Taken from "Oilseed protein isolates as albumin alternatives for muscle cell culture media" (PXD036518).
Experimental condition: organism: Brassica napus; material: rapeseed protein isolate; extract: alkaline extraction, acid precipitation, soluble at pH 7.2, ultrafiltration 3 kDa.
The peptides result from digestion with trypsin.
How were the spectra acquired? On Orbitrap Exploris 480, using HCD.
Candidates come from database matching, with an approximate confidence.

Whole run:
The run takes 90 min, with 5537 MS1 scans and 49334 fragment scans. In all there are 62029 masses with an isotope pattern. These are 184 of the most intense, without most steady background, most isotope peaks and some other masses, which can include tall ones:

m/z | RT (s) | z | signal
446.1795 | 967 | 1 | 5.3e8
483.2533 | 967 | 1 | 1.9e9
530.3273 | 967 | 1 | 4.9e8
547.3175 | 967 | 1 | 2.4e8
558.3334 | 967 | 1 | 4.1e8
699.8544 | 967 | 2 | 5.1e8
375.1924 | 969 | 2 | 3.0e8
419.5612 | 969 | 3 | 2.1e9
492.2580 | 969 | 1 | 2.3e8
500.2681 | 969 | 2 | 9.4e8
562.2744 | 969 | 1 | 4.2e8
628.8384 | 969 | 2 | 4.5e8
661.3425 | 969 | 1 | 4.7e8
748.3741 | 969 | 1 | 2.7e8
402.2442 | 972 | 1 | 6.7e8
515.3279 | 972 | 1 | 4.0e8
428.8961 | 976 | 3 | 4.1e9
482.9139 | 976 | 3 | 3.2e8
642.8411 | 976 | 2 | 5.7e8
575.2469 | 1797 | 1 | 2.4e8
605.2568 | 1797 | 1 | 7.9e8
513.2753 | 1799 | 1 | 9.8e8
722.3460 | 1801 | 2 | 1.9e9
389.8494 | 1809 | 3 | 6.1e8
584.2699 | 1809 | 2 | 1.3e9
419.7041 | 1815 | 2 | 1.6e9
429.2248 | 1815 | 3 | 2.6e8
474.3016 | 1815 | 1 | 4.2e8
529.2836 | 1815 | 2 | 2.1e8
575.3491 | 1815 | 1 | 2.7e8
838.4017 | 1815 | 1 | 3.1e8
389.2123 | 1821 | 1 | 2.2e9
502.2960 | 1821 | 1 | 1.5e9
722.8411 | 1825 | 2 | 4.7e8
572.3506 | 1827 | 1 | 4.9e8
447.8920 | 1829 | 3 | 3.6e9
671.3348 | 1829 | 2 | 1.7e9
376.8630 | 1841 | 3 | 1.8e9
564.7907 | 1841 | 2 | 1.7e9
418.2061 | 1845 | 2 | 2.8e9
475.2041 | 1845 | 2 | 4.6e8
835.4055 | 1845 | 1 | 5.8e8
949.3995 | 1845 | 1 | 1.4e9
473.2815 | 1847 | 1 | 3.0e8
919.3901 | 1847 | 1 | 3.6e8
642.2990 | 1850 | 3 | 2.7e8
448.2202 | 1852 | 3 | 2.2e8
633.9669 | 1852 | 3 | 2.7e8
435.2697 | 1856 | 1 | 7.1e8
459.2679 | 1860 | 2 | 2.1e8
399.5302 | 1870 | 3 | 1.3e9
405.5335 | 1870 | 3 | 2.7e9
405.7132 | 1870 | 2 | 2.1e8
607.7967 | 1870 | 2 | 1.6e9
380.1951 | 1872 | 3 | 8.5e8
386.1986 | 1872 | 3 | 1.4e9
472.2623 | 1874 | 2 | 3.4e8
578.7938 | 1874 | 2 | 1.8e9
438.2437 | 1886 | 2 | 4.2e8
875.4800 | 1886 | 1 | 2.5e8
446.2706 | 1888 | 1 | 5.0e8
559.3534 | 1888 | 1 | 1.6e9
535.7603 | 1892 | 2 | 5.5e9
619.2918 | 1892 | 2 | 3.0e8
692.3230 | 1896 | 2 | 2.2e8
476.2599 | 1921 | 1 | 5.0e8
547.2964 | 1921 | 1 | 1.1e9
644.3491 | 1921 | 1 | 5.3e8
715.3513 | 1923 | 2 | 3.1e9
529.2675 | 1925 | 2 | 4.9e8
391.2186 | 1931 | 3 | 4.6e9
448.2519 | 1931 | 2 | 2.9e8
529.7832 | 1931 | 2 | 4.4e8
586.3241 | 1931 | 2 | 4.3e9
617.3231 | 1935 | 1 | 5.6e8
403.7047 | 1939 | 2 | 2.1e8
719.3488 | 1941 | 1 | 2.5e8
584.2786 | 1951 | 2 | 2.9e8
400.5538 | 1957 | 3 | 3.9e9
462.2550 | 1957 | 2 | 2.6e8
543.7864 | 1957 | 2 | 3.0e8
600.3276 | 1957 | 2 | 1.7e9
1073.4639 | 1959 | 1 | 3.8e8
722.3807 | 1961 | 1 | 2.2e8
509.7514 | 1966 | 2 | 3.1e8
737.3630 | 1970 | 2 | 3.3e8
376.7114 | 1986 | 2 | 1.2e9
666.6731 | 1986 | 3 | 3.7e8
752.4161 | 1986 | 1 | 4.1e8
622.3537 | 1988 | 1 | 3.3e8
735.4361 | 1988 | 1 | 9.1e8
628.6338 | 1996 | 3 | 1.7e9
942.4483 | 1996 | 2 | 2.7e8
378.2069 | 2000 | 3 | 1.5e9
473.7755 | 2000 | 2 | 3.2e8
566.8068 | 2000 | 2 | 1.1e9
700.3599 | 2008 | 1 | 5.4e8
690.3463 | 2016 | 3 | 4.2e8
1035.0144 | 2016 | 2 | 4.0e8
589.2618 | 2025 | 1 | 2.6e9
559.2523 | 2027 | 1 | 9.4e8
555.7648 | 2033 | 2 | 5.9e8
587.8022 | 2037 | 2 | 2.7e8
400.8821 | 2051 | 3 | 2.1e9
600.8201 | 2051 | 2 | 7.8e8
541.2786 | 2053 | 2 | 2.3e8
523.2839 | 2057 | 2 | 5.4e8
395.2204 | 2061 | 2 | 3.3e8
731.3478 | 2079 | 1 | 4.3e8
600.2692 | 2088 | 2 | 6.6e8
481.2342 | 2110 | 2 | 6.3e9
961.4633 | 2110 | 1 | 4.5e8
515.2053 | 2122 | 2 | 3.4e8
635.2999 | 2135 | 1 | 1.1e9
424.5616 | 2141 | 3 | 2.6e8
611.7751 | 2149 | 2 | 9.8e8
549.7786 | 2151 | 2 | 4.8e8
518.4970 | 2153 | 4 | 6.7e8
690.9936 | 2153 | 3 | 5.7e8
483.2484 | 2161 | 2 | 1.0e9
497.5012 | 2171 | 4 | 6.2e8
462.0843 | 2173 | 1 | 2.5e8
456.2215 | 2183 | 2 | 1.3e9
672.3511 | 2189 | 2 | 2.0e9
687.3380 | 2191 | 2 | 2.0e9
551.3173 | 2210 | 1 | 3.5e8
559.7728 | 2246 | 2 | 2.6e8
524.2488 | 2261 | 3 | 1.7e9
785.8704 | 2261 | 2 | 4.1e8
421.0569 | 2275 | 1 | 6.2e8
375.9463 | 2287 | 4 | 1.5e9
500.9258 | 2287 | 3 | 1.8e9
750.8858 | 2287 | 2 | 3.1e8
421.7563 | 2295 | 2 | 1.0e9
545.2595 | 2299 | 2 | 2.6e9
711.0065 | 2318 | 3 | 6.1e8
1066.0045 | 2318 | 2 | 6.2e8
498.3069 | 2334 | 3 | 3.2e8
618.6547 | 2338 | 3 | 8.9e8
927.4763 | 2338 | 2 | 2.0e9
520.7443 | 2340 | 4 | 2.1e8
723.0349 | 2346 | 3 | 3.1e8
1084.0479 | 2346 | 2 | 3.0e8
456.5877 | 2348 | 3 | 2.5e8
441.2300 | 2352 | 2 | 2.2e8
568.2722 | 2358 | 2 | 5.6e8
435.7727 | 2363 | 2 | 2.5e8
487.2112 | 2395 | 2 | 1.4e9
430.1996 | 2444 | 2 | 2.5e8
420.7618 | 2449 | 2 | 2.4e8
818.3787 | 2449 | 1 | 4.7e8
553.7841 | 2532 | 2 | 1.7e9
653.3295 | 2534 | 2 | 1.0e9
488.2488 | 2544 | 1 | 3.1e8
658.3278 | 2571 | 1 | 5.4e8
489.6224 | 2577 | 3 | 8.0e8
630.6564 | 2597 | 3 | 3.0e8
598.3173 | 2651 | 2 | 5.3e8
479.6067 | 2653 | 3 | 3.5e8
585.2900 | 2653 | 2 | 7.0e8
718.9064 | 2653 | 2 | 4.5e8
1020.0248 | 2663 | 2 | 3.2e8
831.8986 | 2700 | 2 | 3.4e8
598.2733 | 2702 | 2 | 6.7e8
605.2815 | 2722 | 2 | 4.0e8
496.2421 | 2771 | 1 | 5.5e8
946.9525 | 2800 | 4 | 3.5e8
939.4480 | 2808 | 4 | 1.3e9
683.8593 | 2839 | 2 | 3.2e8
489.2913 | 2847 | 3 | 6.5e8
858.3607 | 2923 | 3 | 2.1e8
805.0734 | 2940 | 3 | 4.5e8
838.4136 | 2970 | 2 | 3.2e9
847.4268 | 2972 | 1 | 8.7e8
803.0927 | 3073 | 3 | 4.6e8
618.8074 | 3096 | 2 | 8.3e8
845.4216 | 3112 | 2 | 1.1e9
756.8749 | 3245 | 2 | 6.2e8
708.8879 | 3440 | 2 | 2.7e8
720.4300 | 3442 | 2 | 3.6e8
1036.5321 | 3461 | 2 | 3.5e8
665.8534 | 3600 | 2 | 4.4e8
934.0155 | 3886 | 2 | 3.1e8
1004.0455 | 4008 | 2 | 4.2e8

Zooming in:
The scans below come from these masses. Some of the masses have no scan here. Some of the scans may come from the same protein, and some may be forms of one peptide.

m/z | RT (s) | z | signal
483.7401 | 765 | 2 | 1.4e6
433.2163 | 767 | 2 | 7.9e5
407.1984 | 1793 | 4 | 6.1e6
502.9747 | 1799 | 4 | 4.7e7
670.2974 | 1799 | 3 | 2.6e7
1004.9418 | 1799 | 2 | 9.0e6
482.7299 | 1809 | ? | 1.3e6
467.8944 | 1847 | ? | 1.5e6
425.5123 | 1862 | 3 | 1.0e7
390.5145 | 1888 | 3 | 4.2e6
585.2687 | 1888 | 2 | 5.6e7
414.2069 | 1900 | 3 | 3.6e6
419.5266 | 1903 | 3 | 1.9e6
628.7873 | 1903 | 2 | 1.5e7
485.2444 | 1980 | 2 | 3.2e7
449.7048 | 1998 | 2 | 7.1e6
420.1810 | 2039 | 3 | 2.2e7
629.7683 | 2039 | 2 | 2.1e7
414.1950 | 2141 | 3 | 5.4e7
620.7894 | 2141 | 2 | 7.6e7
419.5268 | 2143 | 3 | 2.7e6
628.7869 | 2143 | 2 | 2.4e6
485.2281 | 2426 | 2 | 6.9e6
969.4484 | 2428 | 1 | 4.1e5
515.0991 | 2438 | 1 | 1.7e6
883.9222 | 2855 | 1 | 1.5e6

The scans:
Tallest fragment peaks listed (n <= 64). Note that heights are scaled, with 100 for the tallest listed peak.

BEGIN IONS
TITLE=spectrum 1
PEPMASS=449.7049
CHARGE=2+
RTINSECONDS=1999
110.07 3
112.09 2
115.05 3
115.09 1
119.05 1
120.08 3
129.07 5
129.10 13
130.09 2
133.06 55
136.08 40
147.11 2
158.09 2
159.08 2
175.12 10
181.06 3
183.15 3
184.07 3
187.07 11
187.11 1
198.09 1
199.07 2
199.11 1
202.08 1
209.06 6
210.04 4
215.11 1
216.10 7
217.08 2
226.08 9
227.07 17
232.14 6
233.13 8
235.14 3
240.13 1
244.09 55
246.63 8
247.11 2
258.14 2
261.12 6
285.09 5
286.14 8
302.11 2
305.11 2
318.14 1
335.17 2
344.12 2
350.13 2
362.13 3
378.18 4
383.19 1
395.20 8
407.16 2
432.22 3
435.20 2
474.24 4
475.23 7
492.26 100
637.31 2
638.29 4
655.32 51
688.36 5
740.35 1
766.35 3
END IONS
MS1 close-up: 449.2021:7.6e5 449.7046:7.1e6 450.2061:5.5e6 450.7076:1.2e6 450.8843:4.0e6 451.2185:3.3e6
Top candidate: DQYPYGR
Reliability: fairly confident, 95%
Source protein: a variant or close relative of Oleosin Bn-III (P29110)
Peaks accounted for: y1 175.12 | y2 232.14 | y3 395.20 | y4 492.26 | y4²⁺ 246.63 | y5 655.32 | b2 244.09 | b3 407.16 | y1-NH3 158.09 | y2-NH3 215.11 | y3-NH3 378.18 | y4-H2O 474.24 | y4-NH3 475.23 | y5-NH3 638.29 | y6-NH3 766.35 | b2-H2O 226.08 | b2-NH3 227.07 | a2 216.10 | int(YP-CO) 233.13 | int(YP) 261.12 | int(PYG) 318.14 | Imm-R-NH3 112.09 | Imm-Y 136.08

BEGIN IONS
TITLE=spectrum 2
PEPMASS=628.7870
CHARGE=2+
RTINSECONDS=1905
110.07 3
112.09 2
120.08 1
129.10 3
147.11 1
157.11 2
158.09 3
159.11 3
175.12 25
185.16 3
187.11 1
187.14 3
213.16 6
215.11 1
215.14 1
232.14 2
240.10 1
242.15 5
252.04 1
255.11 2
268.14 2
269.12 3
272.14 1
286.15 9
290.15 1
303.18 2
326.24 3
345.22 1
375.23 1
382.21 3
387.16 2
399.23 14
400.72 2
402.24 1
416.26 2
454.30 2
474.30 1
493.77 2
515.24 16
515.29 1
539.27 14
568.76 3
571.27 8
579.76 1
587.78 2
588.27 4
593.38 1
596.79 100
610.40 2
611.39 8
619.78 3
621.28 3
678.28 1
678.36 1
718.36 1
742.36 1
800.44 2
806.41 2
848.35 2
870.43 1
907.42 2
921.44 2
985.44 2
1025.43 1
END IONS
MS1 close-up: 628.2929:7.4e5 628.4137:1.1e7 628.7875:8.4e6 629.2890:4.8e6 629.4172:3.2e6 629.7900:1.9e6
Top candidate: DRDQYSM[+15.9949]IGR
Reliability: confident, 99%
Source protein: Oleosin Bn-III (P29110)
Peaks accounted for: y1 175.12 | y2 232.14 | y3 345.22 | y5²⁺ 290.15 | y6 742.36 | y8 985.44 | y9²⁺ 571.27 | b2 272.14 | b3 387.16 | b5 678.28 | b8 1025.43 | y1-H2O 157.11 | y1-NH3 158.09 | y2-NH3 215.11 | y6-CH4SO 678.36 | y7-CH4SO 806.41 | y8-CH4SO 921.44 | y9-CH4SO²⁺ 539.27 | b2-NH3 255.11 | b7-CH4SO 848.35 | parent-CH4SO²⁺ 596.79 | parent-H2O²⁺ 619.78 | Imm-R-NH3 112.09

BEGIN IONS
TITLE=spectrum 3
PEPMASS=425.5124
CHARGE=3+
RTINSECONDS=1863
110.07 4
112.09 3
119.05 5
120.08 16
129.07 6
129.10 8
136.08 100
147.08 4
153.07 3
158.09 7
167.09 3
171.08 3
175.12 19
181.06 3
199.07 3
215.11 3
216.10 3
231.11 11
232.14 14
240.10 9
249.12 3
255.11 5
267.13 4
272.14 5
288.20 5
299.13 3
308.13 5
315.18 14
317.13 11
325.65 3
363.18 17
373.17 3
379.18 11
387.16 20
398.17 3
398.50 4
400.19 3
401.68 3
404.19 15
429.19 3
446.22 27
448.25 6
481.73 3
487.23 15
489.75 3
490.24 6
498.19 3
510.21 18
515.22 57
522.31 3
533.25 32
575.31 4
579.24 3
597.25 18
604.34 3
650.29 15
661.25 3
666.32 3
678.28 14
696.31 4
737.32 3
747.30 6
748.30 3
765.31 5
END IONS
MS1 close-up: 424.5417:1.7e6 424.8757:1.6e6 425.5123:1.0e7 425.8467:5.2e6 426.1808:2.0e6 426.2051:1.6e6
Top candidate: DRDQYSM[+15.9949]MGR
Reliability: tentative, 50%
Other candidates: DRDQYSMM[+15.9949]GR (tentative, 45%)
The peaks do not settle the modification site.
Source protein: Oleosin Bn-III (P29110)
Peaks accounted for (top candidate): y1 175.12 | y2 232.14 | y3 363.18 | y4 510.21 | y5 597.25 | y5²⁺ 299.13 | b2 272.14 | b3 387.16 | b4 515.22 | b5 678.28 | b6 765.31 | y1-NH3 158.09 | y2-NH3 215.11 | y4-CH4SO 446.22 | y5-CH4SO 533.25 | y5-H2O 579.24 | y5-CH4SO²⁺ 267.13 | y6-CH4SO 696.31 | b2-NH3 255.11 | b4-NH3 498.19 | b5-NH3 661.25 | b6-H2O 747.30 | a4 487.23 | a5 650.29 | a6 737.32 | int(RDQ) 400.19 | Imm-R-NH3 112.09 | Imm-Y 136.08

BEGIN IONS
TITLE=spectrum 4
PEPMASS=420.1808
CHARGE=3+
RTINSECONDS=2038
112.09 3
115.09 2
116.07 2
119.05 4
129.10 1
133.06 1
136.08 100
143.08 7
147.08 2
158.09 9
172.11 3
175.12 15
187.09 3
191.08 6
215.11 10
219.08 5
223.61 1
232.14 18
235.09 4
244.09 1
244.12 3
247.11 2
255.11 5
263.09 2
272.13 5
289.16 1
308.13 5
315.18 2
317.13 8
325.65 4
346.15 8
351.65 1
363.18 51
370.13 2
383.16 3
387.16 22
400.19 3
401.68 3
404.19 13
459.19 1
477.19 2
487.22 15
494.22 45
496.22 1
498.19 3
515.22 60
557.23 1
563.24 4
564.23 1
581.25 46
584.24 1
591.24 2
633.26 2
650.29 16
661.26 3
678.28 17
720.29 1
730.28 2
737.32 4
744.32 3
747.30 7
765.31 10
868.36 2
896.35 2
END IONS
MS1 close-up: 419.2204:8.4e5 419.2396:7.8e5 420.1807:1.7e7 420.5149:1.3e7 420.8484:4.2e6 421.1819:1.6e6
Top candidate: DRDQYSMMGR
Reliability: confident, 99%
Source protein: Oleosin Bn-III (P29110)
Peaks accounted for: y1 175.12 | y2 232.14 | y3 363.18 | y4 494.22 | y5 581.25 | y6 744.32 | b2 272.13 | b3 387.16 | b4 515.22 | b5 678.28 | b6 765.31 | b6²⁺ 383.16 | b7 896.35 | y1-NH3 158.09 | y2-NH3 215.11 | y3-NH3 346.15 | y4-NH3 477.19 | y5-H2O 563.24 | y5-NH3 564.23 | b2-NH3 255.11 | b3-NH3 370.13 | b4-NH3 498.19 | b5-NH3 661.26 | b6-H2O 747.30 | a4 487.22 | a5 650.29 | a6 737.32 | a7 868.36 | int(SM-CO) 191.08 | int(SM) 219.08 | int(MM-CO) 235.09 | int(DQ) 244.09 | int(MM) 263.09 | int(RDQ) 400.19 | Imm-R-NH3 112.09 | Imm-Y 136.08

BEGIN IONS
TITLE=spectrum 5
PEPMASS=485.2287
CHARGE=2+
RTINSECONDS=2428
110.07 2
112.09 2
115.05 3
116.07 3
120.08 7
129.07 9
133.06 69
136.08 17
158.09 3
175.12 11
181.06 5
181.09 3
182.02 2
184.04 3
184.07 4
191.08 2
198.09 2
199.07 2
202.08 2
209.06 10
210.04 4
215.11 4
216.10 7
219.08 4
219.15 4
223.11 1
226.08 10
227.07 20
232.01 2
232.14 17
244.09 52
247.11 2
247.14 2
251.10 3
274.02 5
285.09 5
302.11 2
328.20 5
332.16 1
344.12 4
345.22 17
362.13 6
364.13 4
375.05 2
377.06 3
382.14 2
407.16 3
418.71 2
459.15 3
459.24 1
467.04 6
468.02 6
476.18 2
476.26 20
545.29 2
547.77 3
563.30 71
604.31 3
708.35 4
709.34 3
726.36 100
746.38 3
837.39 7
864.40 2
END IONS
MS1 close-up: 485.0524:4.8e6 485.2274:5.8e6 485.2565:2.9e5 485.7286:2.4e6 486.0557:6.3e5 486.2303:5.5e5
Against scan 2, the neutral mass is about 287.12 Da lighter. The peaks in common include that scan's y1, y2 and y3.
Top candidate: DQYSMIGR
Reliability: confident, 99%
Source protein: Oleosin Bn-III (P29110)
Peaks accounted for: y1 175.12 | y2 232.14 | y3 345.22 | y4 476.26 | y5 563.30 | y6 726.36 | b2 244.09 | b3 407.16 | y1-NH3 158.09 | y2-NH3 215.11 | y3-NH3 328.20 | y4-NH3 459.24 | y5-H2O 545.29 | y6-H2O 708.35 | y7-NH3 837.39 | y7-H2O²⁺ 418.71 | b2-H2O 226.08 | b2-NH3 227.07 | b4-H2O 476.18 | a2 216.10 | int(SM-CO) 191.08 | int(SM) 219.08 | int(YS-CO) 223.11 | int(YS) 251.10 | int(SMI) 332.16 | int(YSM-H2O) 364.13 | int(YSM) 382.14 | Imm-R-NH3 112.09 | Imm-Y 136.08

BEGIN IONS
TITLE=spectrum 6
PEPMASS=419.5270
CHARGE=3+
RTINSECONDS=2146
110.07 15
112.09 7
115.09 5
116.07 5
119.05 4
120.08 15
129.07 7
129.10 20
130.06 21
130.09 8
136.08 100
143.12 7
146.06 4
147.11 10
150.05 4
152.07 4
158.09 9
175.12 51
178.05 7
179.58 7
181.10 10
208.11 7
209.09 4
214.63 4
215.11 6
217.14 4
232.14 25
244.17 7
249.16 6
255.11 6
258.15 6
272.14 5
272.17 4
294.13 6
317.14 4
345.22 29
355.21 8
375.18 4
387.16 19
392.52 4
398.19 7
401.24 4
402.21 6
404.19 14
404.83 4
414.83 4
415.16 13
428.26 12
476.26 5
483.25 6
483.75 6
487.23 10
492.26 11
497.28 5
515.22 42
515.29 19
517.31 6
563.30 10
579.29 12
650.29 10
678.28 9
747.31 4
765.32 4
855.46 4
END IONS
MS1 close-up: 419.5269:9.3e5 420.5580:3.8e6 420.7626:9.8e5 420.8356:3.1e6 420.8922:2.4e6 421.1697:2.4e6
The same neutral mass as scan 2, at another charge, but 4 min later. Recurring here: scan 2's b2, b3, b5, y1, y2 and y3.
Top candidate: DRDQYSM[+15.9949]IGR
Reliability: confident, 99%
Source protein: Oleosin Bn-III (P29110)
Peaks accounted for: y1 175.12 | y2 232.14 | y3 345.22 | y4 492.26 | y5 579.29 | b2 272.14 | b3 387.16 | b4 515.22 | b5 678.28 | b6 765.32 | y1-NH3 158.09 | y2-NH3 215.11 | y4-CH4SO 428.26 | y5-CH4SO 515.29 | b2-NH3 255.11 | b6-H2O 747.31 | a4 487.23 | a5 650.29 | parent-CH4SO³⁺ 398.19 | Imm-R-NH3 112.09 | Imm-Y 136.08

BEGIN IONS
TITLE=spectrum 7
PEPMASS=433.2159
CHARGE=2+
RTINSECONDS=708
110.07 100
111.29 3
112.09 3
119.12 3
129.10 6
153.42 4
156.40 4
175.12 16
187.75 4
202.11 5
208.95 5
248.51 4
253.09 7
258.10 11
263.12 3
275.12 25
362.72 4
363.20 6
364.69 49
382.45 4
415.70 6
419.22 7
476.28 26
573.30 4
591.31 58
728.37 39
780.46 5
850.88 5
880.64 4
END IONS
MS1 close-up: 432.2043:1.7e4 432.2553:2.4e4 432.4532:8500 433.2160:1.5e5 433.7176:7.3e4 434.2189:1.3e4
Top candidate: HHDITSR
Reliability: confident, 99%
Source protein: Oleosin Bn-III (P29110)
Peaks accounted for: y1 175.12 | y3 363.20 | y4 476.28 | y5 591.31 | y6 728.37 | y6²⁺ 364.69 | b2 275.12 | y5-H2O 573.30 | int(HD) 253.09 | Imm-H 110.07 | Imm-R-NH3 112.09

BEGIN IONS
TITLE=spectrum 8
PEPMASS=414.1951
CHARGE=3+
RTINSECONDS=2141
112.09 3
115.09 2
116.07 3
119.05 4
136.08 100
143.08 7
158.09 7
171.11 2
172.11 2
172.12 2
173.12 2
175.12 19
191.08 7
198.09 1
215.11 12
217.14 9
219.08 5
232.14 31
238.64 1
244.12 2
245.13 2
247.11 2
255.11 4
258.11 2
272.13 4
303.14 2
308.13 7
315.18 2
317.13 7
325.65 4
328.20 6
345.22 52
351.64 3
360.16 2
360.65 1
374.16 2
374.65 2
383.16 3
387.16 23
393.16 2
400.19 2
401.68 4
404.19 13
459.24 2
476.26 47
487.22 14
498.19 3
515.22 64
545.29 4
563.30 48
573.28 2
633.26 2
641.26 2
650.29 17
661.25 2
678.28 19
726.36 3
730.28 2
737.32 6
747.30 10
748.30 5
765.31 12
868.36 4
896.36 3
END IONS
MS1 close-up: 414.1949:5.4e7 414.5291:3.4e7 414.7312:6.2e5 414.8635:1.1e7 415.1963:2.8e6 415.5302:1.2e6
Against scan 6, this peptide measures about 16.00 Da lighter. Recurring here: that scan's b2, b3, b4, b5, b6, y1, y2 and y3. Shifted by that mass: that scan's y4 to 476.26, y5 to 563.30.
Top candidate: DRDQYSMIGR
Reliability: confident, 99%
Source protein: Oleosin Bn-III (P29110)
Peaks accounted for: y1 175.12 | y2 232.14 | y3 345.22 | y3²⁺ 173.12 | y4 476.26 | y4²⁺ 238.64 | y5 563.30 | y6 726.36 | b2 272.13 | b3 387.16 | b4 515.22 | b4²⁺ 258.11 | b5 678.28 | b6 765.31 | b6²⁺ 383.16 | b7 896.36 | y1-NH3 158.09 | y2-NH3 215.11 | y3-NH3 328.20 | y4-NH3 459.24 | y5-H2O 545.29 | b2-NH3 255.11 | b4-NH3 498.19 | b5-NH3 661.25 | b6-H2O 747.30 | b6-H2O²⁺ 374.16 | b6-NH3²⁺ 374.65 | a4 487.22 | a5 650.29 | a6 737.32 | a7 868.36 | int(IG) 171.11 | int(SM-CO) 191.08 | int(MI-CO) 217.14 | int(SM) 219.08 | int(MI) 245.13 | int(RDQ) 400.19 | Imm-R-NH3 112.09 | Imm-Y 136.08

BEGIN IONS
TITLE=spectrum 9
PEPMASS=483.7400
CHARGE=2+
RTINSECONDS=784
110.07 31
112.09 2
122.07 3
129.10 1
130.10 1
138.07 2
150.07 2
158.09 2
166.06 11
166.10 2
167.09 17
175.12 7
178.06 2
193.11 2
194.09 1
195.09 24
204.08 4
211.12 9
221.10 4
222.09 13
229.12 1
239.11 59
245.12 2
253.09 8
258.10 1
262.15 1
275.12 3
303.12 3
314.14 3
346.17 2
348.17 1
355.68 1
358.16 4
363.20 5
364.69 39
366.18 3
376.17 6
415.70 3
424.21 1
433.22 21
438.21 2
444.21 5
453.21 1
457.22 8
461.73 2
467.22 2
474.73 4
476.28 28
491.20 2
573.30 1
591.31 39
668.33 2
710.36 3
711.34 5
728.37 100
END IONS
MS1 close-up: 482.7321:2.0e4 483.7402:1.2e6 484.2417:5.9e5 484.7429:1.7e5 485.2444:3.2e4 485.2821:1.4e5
Against scan 7, the neutral mass is about 101.05 Da heavier. Shared peaks include that scan's y1, y3, y4, y5, y6 and y6²⁺. Shifted by that mass: that scan's b2 to 376.17 (b3 here).
Top candidate: THHDITSR
Reliability: confident, 99%
Source protein: Oleosin Bn-III (P29110)
Peaks accounted for: y1 175.12 | y2 262.15 | y3 363.20 | y4 476.28 | y5 591.31 | y6 728.37 | y6²⁺ 364.69 | y7²⁺ 433.22 | b2 239.11 | b3 376.17 | b4 491.20 | y1-NH3 158.09 | y2-NH3 245.12 | y3-NH3 346.17 | y5-H2O 573.30 | y6-H2O 710.36 | y6-NH3 711.34 | y6-H2O²⁺ 355.68 | y7-H2O²⁺ 424.21 | b2-H2O 221.10 | b3-H2O 358.16 | a2 211.12 | parent-H2O²⁺ 474.73 | int(DI) 229.12 | int(HD) 253.09 | int(HH) 275.12 | int(HDI) 366.18 | int(HDIT) 467.22 | Imm-H 110.07 | Imm-R-NH3 112.09

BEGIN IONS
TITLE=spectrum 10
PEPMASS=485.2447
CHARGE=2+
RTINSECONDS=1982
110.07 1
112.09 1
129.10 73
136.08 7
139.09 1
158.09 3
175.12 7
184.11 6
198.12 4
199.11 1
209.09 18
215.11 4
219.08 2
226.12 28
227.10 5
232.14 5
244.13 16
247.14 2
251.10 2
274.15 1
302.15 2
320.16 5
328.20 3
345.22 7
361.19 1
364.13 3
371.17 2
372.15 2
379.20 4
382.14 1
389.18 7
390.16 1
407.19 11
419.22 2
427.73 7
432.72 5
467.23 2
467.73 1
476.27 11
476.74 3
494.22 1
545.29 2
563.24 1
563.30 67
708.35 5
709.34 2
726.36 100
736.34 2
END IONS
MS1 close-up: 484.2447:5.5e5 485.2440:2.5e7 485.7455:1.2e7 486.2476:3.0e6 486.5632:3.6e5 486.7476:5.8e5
Top candidate: DKYSMIGR
Reliability: confident, 99%
Source protein: a variant or close relative of Oleosin Bn-III (P29110)
Peaks accounted for: y1 175.12 | y2 232.14 | y3 345.22 | y4 476.27 | y5 563.30 | y6 726.36 | y7²⁺ 427.73 | b2 244.13 | b3 407.19 | b4 494.22 | y1-NH3 158.09 | y2-NH3 215.11 | y3-NH3 328.20 | y5-H2O 545.29 | y6-H2O 708.35 | y7-NH3²⁺ 419.22 | b2-H2O 226.12 | b2-NH3 227.10 | b3-H2O 389.18 | b3-NH3 390.16 | a3 379.20 | int(SM) 219.08 | int(YS) 251.10 | int(YSM-H2O) 364.13 | int(YSM) 382.14 | Imm-R-NH3 112.09 | Imm-Y 136.08

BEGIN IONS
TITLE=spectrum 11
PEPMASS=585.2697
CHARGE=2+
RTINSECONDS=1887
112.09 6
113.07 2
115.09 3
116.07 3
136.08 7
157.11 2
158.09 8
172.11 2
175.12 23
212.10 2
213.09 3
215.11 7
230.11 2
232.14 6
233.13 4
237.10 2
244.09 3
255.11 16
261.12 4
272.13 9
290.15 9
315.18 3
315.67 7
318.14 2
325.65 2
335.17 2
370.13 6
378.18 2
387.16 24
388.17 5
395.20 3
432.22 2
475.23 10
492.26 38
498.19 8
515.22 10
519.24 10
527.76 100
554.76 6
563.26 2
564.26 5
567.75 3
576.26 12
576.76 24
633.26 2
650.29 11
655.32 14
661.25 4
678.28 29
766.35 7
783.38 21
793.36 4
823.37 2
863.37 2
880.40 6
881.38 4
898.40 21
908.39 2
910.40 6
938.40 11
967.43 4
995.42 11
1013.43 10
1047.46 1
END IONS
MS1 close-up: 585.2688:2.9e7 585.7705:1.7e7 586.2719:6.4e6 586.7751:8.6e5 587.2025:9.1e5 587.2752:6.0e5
Compared with scan 1, this peptide measures about 271.13 Da heavier. Recurring here: scan 1's y1, y2, y3, y4 and y5. Shifted by that mass: that scan's b2 to 515.22 (b4 here), b3 to 678.28 (b5 here).
Top candidate: DRDQYPYGR
Reliability: confident, 99%
Source protein: a variant or close relative of Oleosin Bn-III (P29110)
Peaks accounted for: y1 175.12 | y2 232.14 | y3 395.20 | y4 492.26 | y5 655.32 | y6 783.38 | y7 898.40 | y8²⁺ 527.76 | b2 272.13 | b3 387.16 | b4 515.22 | b5 678.28 | b6²⁺ 388.17 | b7 938.40 | b8 995.42 | y1-H2O 157.11 | y1-NH3 158.09 | y2-NH3 215.11 | y3-NH3 378.18 | y4-NH3 475.23 | y6-NH3 766.35 | y7-H2O 880.40 | y7-NH3 881.38 | y8-NH3²⁺ 519.24 | b2-NH3 255.11 | b3-NH3 370.13 | b4-NH3 498.19 | b5-NH3 661.25 | a5 650.29 | a7 910.40 | a8 967.43 | parent-H2O²⁺ 576.26 | parent-NH3²⁺ 576.76 | int(YP-CO) 233.13 | int(DQ) 244.09 | int(YP) 261.12 | int(PYG) 318.14 | int(RDQY) 563.26 | Imm-R-NH3 112.09 | Imm-Y 136.08

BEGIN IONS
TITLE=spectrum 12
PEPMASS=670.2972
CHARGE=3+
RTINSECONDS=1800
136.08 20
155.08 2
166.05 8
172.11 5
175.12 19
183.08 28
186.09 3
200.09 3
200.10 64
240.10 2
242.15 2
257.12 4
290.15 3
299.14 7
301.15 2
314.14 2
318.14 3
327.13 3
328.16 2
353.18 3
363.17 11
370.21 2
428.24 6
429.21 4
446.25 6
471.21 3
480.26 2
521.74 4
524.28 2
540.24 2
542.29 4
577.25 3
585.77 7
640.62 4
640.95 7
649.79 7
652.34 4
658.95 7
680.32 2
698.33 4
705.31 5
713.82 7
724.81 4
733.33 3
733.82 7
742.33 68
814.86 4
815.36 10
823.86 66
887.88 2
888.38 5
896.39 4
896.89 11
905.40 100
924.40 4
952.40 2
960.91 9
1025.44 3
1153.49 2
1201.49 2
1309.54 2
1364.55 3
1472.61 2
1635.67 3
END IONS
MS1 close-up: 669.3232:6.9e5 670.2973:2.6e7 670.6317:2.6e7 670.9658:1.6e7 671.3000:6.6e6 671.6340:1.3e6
Top candidate: AQYYGQQQTGGEHDRDR
Reliability: confident, 99%
Source protein: a variant or close relative of Oleosin Bn-III (P29110)
Peaks accounted for: y1 175.12 | y2 290.15 | y3 446.25 | y5 698.33 | y8²⁺ 471.21 | y9²⁺ 521.74 | y10²⁺ 585.77 | y11²⁺ 649.79 | y12²⁺ 713.82 | y13²⁺ 742.33 | y14²⁺ 823.86 | y15²⁺ 905.40 | b2 200.10 | b3 363.17 | b13²⁺ 724.81 | y3-H2O 428.24 | y5-H2O 680.32 | y8-NH3 924.40 | y9-NH3 1025.44 | y10-NH3 1153.49 | y10-NH3²⁺ 577.25 | y12-NH3²⁺ 705.31 | y13-H2O²⁺ 733.33 | y13-NH3²⁺ 733.82 | y14-H2O²⁺ 814.86 | y14-NH3²⁺ 815.36 | y15-H2O²⁺ 896.39 | y15-NH3²⁺ 896.89 | y16-NH3²⁺ 960.91 | b2-NH3 183.08 | a2 172.11 | int(GQ) 186.09 | int(QQ) 257.12 | int(YY-CO) 299.14 | int(GQQ) 314.14 | int(YY) 327.13 | Imm-Y 136.08

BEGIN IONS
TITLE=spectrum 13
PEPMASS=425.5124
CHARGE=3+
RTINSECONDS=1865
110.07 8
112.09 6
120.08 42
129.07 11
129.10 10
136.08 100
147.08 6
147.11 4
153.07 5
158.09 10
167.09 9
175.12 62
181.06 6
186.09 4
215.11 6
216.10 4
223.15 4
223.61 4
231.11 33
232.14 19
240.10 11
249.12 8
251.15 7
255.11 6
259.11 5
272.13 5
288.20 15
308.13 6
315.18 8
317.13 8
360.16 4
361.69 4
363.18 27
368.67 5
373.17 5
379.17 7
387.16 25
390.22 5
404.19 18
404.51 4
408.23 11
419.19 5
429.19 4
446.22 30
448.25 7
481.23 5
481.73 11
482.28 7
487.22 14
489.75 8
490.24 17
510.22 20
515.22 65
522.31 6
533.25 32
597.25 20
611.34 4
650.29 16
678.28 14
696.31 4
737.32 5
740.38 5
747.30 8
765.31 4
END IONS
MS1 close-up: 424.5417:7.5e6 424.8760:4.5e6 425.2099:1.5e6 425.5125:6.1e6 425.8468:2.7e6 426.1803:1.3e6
Against scan 4, this peptide measures about 15.99 Da heavier. The peaks in common include scan 4's b2, b3, b4, b5, b6, y1, y2 and y3. Shifted by that mass: that scan's y4 to 510.22, y5 to 597.25.
Top candidate: DRDQYSM[+15.9949]MGR
Reliability: leaning, 70%
Other candidates: DRDQYSMM[+15.9949]GR (doubtful, 30%)
The peaks do not settle the modification site.
Source protein: Oleosin Bn-III (P29110)
Peaks accounted for (top candidate): y1 175.12 | y2 232.14 | y3 363.18 | y4 510.22 | y5 597.25 | b2 272.13 | b3 387.16 | b4 515.22 | b5 678.28 | b6 765.31 | y1-NH3 158.09 | y2-NH3 215.11 | y4-CH4SO 446.22 | y5-CH4SO 533.25 | y6-CH4SO 696.31 | b2-NH3 255.11 | b6-H2O 747.30 | a4 487.22 | a5 650.29 | a6 737.32 | Imm-R-NH3 112.09 | Imm-Y 136.08

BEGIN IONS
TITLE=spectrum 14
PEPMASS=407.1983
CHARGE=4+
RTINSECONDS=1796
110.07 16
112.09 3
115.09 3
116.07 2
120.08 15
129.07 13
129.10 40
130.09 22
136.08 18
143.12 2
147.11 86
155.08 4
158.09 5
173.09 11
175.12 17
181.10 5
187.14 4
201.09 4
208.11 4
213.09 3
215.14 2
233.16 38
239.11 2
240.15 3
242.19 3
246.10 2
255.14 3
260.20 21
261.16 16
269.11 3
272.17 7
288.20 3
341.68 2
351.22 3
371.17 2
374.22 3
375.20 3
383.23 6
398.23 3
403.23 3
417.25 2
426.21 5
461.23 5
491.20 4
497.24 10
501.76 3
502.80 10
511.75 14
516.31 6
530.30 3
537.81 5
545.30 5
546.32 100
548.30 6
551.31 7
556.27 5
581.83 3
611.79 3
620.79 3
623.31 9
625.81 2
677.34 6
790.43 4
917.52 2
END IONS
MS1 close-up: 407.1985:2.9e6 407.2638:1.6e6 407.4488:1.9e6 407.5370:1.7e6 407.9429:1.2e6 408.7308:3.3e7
Compared with scan 9, the neutral mass is about 659.30 Da heavier. The peaks in common include that scan's b2, b4 and y1.
Top candidate: THHDITSRDQYPR
Reliability: confident, 99%
Source protein: Oleosin Bn-III (P29110)
Peaks accounted for: y1 175.12 | y2 272.17 | y7²⁺ 461.23 | y8²⁺ 511.75 | y10²⁺ 625.81 | b2 239.11 | b4 491.20 | b4²⁺ 246.10 | y1-NH3 158.09 | y2-NH3 255.14 | Imm-H 110.07 | Imm-R-NH3 112.09 | Imm-Y 136.08

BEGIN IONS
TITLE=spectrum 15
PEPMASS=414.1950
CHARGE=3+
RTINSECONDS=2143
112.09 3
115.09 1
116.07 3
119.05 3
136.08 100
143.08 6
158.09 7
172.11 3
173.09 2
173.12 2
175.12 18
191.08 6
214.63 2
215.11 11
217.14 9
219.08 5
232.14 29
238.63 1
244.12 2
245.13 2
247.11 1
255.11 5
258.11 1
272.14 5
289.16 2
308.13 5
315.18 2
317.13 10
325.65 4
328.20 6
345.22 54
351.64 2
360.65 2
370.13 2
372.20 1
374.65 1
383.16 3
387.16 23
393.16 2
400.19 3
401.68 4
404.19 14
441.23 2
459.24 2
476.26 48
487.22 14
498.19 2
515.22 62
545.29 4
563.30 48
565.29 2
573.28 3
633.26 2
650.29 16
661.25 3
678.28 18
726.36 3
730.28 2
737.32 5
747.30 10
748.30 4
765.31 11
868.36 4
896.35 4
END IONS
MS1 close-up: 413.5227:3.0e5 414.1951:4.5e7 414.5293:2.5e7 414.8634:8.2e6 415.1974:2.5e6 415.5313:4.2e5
The same precursor as scan 8 and at about the same time. The peaks in common include that scan's y1, y2, y3, y3²⁺, y4, y4²⁺, y5 and y6.
Top candidate: DRDQYSMIGR
Reliability: confident, 99%
Source protein: Oleosin Bn-III (P29110)
Peaks accounted for: y1 175.12 | y2 232.14 | y3 345.22 | y3²⁺ 173.12 | y4 476.26 | y4²⁺ 238.63 | y5 563.30 | y6 726.36 | b2 272.14 | b3 387.16 | b4 515.22 | b4²⁺ 258.11 | b5 678.28 | b6 765.31 | b6²⁺ 383.16 | b7 896.35 | y1-NH3 158.09 | y2-NH3 215.11 | y3-NH3 328.20 | y4-NH3 459.24 | y5-H2O 545.29 | b2-NH3 255.11 | b3-NH3 370.13 | b4-NH3 498.19 | b5-NH3 661.25 | b6-H2O 747.30 | b6-NH3²⁺ 374.65 | a4 487.22 | a5 650.29 | a6 737.32 | a7 868.36 | int(SM-CO) 191.08 | int(MI-CO) 217.14 | int(SM) 219.08 | int(MI) 245.13 | int(RDQ) 400.19 | Imm-R-NH3 112.09 | Imm-Y 136.08

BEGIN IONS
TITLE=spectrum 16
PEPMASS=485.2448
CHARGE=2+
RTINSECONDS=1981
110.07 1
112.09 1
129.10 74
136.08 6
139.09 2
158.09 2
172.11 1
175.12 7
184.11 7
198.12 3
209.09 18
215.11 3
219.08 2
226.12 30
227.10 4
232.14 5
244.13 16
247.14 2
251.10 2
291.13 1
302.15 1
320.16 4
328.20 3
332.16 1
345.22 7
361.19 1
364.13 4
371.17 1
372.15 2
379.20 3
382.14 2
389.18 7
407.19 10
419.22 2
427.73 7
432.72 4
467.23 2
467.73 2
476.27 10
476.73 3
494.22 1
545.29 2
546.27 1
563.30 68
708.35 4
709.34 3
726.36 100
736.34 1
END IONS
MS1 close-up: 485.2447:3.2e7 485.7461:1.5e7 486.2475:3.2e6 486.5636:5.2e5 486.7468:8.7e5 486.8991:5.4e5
The same precursor as scan 10 and at about the same time. The peaks in common include scan 10's b4, y1, y2, y3, y4, y5, y6 and y7²⁺.
Top candidate: DKYSMIGR
Reliability: confident, 99%
Source protein: a variant or close relative of Oleosin Bn-III (P29110)
Peaks accounted for: y1 175.12 | y2 232.14 | y3 345.22 | y4 476.27 | y5 563.30 | y6 726.36 | y7²⁺ 427.73 | b2 244.13 | b3 407.19 | b4 494.22 | y1-NH3 158.09 | y2-NH3 215.11 | y3-NH3 328.20 | y5-H2O 545.29 | y5-NH3 546.27 | y6-H2O 708.35 | y7-NH3²⁺ 419.22 | b2-H2O 226.12 | b2-NH3 227.10 | b3-H2O 389.18 | a3 379.20 | parent-NH3²⁺ 476.73 | int(SM) 219.08 | int(YS) 251.10 | int(SMI) 332.16 | int(YSM-H2O) 364.13 | int(YSM) 382.14 | Imm-R-NH3 112.09 | Imm-Y 136.08

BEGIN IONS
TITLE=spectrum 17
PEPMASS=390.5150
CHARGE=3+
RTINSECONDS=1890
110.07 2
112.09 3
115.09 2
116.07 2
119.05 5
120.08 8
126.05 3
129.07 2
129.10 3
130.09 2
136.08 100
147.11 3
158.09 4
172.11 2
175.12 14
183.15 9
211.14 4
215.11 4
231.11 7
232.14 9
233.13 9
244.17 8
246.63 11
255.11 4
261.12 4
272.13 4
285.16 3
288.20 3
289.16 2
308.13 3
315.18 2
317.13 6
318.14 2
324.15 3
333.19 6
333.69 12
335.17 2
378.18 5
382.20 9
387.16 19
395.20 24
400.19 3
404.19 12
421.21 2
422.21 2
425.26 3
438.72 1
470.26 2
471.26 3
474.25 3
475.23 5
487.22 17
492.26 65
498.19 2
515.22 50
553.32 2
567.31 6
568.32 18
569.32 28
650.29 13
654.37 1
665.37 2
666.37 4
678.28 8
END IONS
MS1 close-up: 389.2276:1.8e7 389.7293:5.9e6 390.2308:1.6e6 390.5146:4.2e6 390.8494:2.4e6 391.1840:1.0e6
The same neutral mass as scan 11, in a different charge state and at about the same time. Shared peaks include that scan's b2, b3, b4, b5, y1, y2, y3 and y4.
Top candidate: DRDQYPYGR
Reliability: confident, 99%
Source protein: a variant or close relative of Oleosin Bn-III (P29110)
Peaks accounted for: y1 175.12 | y2 232.14 | y3 395.20 | y4 492.26 | y4²⁺ 246.63 | b2 272.13 | b3 387.16 | b4 515.22 | b5 678.28 | y1-NH3 158.09 | y2-NH3 215.11 | y3-NH3 378.18 | y4-H2O 474.25 | y4-NH3 475.23 | b2-NH3 255.11 | b4-NH3 498.19 | a4 487.22 | a5 650.29 | int(YP-CO) 233.13 | int(YP) 261.12 | int(PYG) 318.14 | int(RDQ) 400.19 | Imm-R-NH3 112.09 | Imm-Y 136.08

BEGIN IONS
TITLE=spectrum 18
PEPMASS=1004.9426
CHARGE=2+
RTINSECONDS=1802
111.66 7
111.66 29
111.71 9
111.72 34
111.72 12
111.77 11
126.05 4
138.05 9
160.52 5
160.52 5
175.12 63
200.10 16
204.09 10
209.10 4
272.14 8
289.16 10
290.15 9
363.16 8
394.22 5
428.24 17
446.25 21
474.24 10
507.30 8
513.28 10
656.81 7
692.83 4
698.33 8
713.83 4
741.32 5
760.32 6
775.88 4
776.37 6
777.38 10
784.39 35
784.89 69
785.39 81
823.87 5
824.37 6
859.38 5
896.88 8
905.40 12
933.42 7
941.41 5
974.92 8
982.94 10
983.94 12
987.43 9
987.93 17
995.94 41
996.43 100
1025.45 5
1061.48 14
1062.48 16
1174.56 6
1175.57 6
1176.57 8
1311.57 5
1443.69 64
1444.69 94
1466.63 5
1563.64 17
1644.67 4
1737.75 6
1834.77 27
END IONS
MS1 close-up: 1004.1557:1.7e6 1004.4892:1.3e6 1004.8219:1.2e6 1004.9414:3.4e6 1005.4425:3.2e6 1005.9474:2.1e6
Same neutral mass as scan 12, at another charge and at about the same time. The peaks in common include that scan's b3, y1, y2, y3, y5, y12²⁺, y14²⁺ and y15²⁺.
Top candidate: AQYYGQQQTGGEHDRDR
Reliability: confident, 99%
Source protein: a variant or close relative of Oleosin Bn-III (P29110)
Peaks accounted for: y1 175.12 | y2 290.15 | y3 446.25 | y5 698.33 | y8 941.41 | y12²⁺ 713.83 | y14²⁺ 823.87 | y15²⁺ 905.40 | b2 200.10 | b3 363.16 | b12 1311.57 | b14 1563.64 | b16 1834.77 | y2-H2O 272.14 | y3-H2O 428.24 | y13-NH3 1466.63 | y15-NH3²⁺ 896.88 | parent-H2O²⁺ 995.94 | parent-NH3²⁺ 996.43 | y14²⁺ iso1 824.37

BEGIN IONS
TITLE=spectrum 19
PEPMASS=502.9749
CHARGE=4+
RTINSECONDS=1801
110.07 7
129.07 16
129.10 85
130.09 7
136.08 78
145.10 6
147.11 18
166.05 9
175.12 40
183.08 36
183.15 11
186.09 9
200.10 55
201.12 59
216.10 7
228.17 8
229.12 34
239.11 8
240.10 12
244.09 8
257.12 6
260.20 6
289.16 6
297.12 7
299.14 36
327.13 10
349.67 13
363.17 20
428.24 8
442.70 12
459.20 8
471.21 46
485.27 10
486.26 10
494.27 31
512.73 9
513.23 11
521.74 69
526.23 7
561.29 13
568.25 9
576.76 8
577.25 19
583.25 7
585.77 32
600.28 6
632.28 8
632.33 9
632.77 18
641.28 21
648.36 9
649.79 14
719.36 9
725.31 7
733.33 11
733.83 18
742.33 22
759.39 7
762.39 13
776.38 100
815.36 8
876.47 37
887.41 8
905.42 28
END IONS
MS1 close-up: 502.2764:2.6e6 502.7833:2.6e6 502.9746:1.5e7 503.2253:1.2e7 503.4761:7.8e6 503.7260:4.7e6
The same neutral mass as scan 18, in a different charge state and at about the same time. Shared peaks include scan 18's b2, b3 and y1.
Top candidate: AQYYGQQQTGGEHDRDR
Reliability: confident, 99%
Source protein: a variant or close relative of Oleosin Bn-III (P29110)
Peaks accounted for: y1 175.12 | y5²⁺ 349.67 | y7²⁺ 442.70 | y8²⁺ 471.21 | y9²⁺ 521.74 | y10²⁺ 585.77 | y11²⁺ 649.79 | y13²⁺ 742.33 | b2 200.10 | b3 363.17 | b4 526.23 | b5 583.25 | y3-H2O 428.24 | y9-H2O²⁺ 512.73 | y9-NH3²⁺ 513.23 | y10-H2O²⁺ 576.76 | y10-NH3²⁺ 577.25 | y11-NH3²⁺ 641.28 | y13-H2O²⁺ 733.33 | y13-NH3²⁺ 733.83 | y14-NH3²⁺ 815.36 | b2-NH3 183.08 | int(GQ) 186.09 | int(TGG) 216.10 | int(GGE) 244.09 | int(QQ) 257.12 | int(YY-CO) 299.14 | int(YY) 327.13 | Imm-H 110.07 | Imm-Y 136.08

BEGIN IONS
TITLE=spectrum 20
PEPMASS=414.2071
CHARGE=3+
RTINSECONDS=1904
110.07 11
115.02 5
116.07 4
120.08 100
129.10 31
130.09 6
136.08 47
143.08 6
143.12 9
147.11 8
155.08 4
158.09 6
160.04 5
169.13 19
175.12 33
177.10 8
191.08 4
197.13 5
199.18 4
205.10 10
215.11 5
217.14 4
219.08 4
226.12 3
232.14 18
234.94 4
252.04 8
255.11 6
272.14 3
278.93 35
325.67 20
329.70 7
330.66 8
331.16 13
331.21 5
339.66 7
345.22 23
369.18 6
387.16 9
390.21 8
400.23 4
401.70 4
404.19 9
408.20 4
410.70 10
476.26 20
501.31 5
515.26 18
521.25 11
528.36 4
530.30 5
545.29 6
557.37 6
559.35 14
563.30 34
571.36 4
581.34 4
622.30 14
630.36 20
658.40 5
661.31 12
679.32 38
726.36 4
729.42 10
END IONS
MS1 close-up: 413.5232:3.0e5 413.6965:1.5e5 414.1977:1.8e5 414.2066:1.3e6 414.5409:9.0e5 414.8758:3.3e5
Against scan 16, this peptide measures about 271.12 Da heavier. Shared peaks include scan 16's y1, y2, y3, y4, y5 and y6. Moved by the same mass: that scan's b2 to 515.26 (b4 here).
Top candidate: DRDKYSMIGR
Reliability: confident, 99%
Source protein: a variant or close relative of Oleosin Bn-III (P29110)
Peaks accounted for: y1 175.12 | y2 232.14 | y3 345.22 | y4 476.26 | y5 563.30 | y6 726.36 | b2 272.14 | b3 387.16 | b4 515.26 | b5²⁺ 339.66 | y1-NH3 158.09 | y2-NH3 215.11 | y5-H2O 545.29 | b2-NH3 255.11 | b5-H2O²⁺ 330.66 | parent-H2O³⁺ 408.20 | int(RDK) 400.23 | Imm-Y 136.08

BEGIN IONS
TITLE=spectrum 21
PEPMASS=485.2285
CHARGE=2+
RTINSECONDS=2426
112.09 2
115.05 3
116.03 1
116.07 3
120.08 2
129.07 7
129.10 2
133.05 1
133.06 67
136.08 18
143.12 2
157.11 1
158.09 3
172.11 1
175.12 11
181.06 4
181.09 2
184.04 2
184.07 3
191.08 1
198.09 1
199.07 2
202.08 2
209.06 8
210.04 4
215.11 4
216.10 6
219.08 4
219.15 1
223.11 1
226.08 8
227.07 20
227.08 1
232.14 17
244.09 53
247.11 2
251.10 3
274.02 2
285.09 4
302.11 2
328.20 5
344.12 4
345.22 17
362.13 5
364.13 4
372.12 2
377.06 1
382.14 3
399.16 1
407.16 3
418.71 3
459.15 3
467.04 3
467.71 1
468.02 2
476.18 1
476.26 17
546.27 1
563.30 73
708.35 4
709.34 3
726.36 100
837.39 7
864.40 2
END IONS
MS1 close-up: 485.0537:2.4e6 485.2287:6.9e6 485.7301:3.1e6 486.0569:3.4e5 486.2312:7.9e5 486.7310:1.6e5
The same precursor as scan 5 and at about the same time. Recurring here: that scan's b2, b3, y1, y2, y3, y4, y5 and y6.
Top candidate: DQYSMIGR
Reliability: confident, 99%
Source protein: Oleosin Bn-III (P29110)
Peaks accounted for: y1 175.12 | y2 232.14 | y3 345.22 | y4 476.26 | y5 563.30 | y6 726.36 | b2 244.09 | b3 407.16 | y1-H2O 157.11 | y1-NH3 158.09 | y2-NH3 215.11 | y3-NH3 328.20 | y5-NH3 546.27 | y6-H2O 708.35 | y6-NH3 709.34 | y7-NH3 837.39 | y7-H2O²⁺ 418.71 | b2-H2O 226.08 | b2-NH3 227.07 | b4-H2O 476.18 | a2 216.10 | int(SM-CO) 191.08 | int(SM) 219.08 | int(YS-CO) 223.11 | int(YS) 251.10 | int(YSM-H2O) 364.13 | int(YSM) 382.14 | Imm-R-NH3 112.09 | Imm-Y 136.08

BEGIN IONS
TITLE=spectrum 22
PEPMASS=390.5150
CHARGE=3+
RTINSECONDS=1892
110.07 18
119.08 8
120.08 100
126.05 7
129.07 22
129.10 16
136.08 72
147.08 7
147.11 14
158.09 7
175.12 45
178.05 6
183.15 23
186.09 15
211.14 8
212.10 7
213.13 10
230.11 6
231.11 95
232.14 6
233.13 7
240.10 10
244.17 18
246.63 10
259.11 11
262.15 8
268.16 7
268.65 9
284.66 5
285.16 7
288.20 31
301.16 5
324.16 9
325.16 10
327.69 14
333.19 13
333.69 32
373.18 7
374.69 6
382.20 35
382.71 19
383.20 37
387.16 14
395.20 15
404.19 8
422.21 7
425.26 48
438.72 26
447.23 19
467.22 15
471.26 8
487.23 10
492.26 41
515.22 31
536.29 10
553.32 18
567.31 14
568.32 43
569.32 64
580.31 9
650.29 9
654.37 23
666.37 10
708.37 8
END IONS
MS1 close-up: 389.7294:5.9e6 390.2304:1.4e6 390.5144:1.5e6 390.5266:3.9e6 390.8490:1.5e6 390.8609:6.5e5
Same precursor as scan 17 and at about the same time. Recurring here: that scan's b3, b4, y1, y2, y3, y4 and y4²⁺.
Top candidate: DRDQYPYGR
Reliability: confident, 99%
Source protein: a variant or close relative of Oleosin Bn-III (P29110)
Peaks accounted for: y1 175.12 | y2 232.14 | y3 395.20 | y4 492.26 | y4²⁺ 246.63 | b3 387.16 | b4 515.22 | y1-NH3 158.09 | a4 487.23 | Imm-Y 136.08

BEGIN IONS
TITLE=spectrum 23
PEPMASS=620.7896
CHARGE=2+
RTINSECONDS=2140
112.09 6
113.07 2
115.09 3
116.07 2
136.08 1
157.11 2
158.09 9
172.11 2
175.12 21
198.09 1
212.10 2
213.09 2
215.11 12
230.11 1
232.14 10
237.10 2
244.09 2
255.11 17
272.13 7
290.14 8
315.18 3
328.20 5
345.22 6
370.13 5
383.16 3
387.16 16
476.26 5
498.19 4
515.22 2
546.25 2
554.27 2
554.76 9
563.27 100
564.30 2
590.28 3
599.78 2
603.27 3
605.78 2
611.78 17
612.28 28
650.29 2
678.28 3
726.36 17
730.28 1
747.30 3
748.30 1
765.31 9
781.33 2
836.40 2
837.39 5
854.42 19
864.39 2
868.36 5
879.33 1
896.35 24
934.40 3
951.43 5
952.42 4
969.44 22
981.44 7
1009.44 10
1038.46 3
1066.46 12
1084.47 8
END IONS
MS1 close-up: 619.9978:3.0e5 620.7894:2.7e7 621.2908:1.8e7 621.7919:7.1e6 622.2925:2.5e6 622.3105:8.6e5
Same neutral mass as scan 8, at another charge and at about the same time. The peaks in common include scan 8's b6, b6²⁺, b7, y1, y2, y3, y4 and y6.
Top candidate: DRDQYSMIGR
Reliability: confident, 99%
Source protein: Oleosin Bn-III (P29110)
Peaks accounted for: y1 175.12 | y2 232.14 | y3 345.22 | y4 476.26 | y6 726.36 | y7 854.42 | y8 969.44 | y9²⁺ 563.27 | b2 272.13 | b3 387.16 | b4 515.22 | b5 678.28 | b6 765.31 | b6²⁺ 383.16 | b7 896.35 | b8 1009.44 | b9 1066.46 | y1-H2O 157.11 | y1-NH3 158.09 | y2-NH3 215.11 | y3-NH3 328.20 | y7-H2O 836.40 | y7-NH3 837.39 | y8-H2O 951.43 | y8-NH3 952.42 | y9-H2O²⁺ 554.27 | y9-NH3²⁺ 554.76 | b2-NH3 255.11 | b3-NH3 370.13 | b4-NH3 498.19 | b6-H2O 747.30 | b7-NH3 879.33 | a5 650.29 | a7 868.36 | a8 981.44 | a9 1038.46 | parent-H2O²⁺ 611.78 | parent-NH3²⁺ 612.28 | int(DQ) 244.09 | Imm-R-NH3 112.09 | Imm-Y 136.08

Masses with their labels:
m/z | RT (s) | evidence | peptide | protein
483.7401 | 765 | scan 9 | THHDITSR | Oleosin Bn-III (P29110)
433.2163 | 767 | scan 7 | HHDITSR | Oleosin Bn-III (P29110)
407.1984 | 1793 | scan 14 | THHDITSRDQYPR | Oleosin Bn-III (P29110)
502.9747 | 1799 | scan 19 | AQYYGQQQTGGEHDRDR | a variant or close relative of Oleosin Bn-III (P29110)
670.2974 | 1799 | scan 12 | AQYYGQQQTGGEHDRDR | a variant or close relative of Oleosin Bn-III (P29110)
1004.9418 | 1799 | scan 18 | AQYYGQQQTGGEHDRDR | a variant or close relative of Oleosin Bn-III (P29110)
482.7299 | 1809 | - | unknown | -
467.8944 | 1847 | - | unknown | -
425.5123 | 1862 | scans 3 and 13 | DRDQYSM[+15.9949]MGR (site uncertain) | Oleosin Bn-III (P29110)
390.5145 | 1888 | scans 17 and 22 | DRDQYPYGR | a variant or close relative of Oleosin Bn-III (P29110)
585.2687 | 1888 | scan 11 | DRDQYPYGR | a variant or close relative of Oleosin Bn-III (P29110)
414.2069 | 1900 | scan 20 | DRDKYSMIGR | a variant or close relative of Oleosin Bn-III (P29110)
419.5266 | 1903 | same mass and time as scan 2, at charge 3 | DRDQYSM[+15.9949]IGR | Oleosin Bn-III (P29110)
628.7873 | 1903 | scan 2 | DRDQYSM[+15.9949]IGR | Oleosin Bn-III (P29110)
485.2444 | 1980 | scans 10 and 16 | DKYSMIGR | a variant or close relative of Oleosin Bn-III (P29110)
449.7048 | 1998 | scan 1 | DQYPYGR | a variant or close relative of Oleosin Bn-III (P29110)
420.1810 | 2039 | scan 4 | DRDQYSMMGR | Oleosin Bn-III (P29110)
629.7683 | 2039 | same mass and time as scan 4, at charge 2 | DRDQYSMMGR | Oleosin Bn-III (P29110)
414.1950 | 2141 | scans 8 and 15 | DRDQYSMIGR | Oleosin Bn-III (P29110)
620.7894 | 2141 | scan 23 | DRDQYSMIGR | Oleosin Bn-III (P29110)
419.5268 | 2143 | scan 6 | DRDQYSM[+15.9949]IGR | Oleosin Bn-III (P29110)
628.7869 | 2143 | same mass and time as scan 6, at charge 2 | DRDQYSM[+15.9949]IGR | Oleosin Bn-III (P29110)
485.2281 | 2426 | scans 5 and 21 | DQYSMIGR | Oleosin Bn-III (P29110)
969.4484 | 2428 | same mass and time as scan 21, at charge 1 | DQYSMIGR | Oleosin Bn-III (P29110)
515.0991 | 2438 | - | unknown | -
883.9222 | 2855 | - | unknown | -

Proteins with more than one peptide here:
- Scans 1, 2, 3, 4, 5, 6, 7, 8, 9, 10, 11, 12, 13, 14, 15, 16, 17, 18, 19, 20, 21, 22 and 23: 11 peptides of Oleosin Bn-III (P29110) or of its close relatives.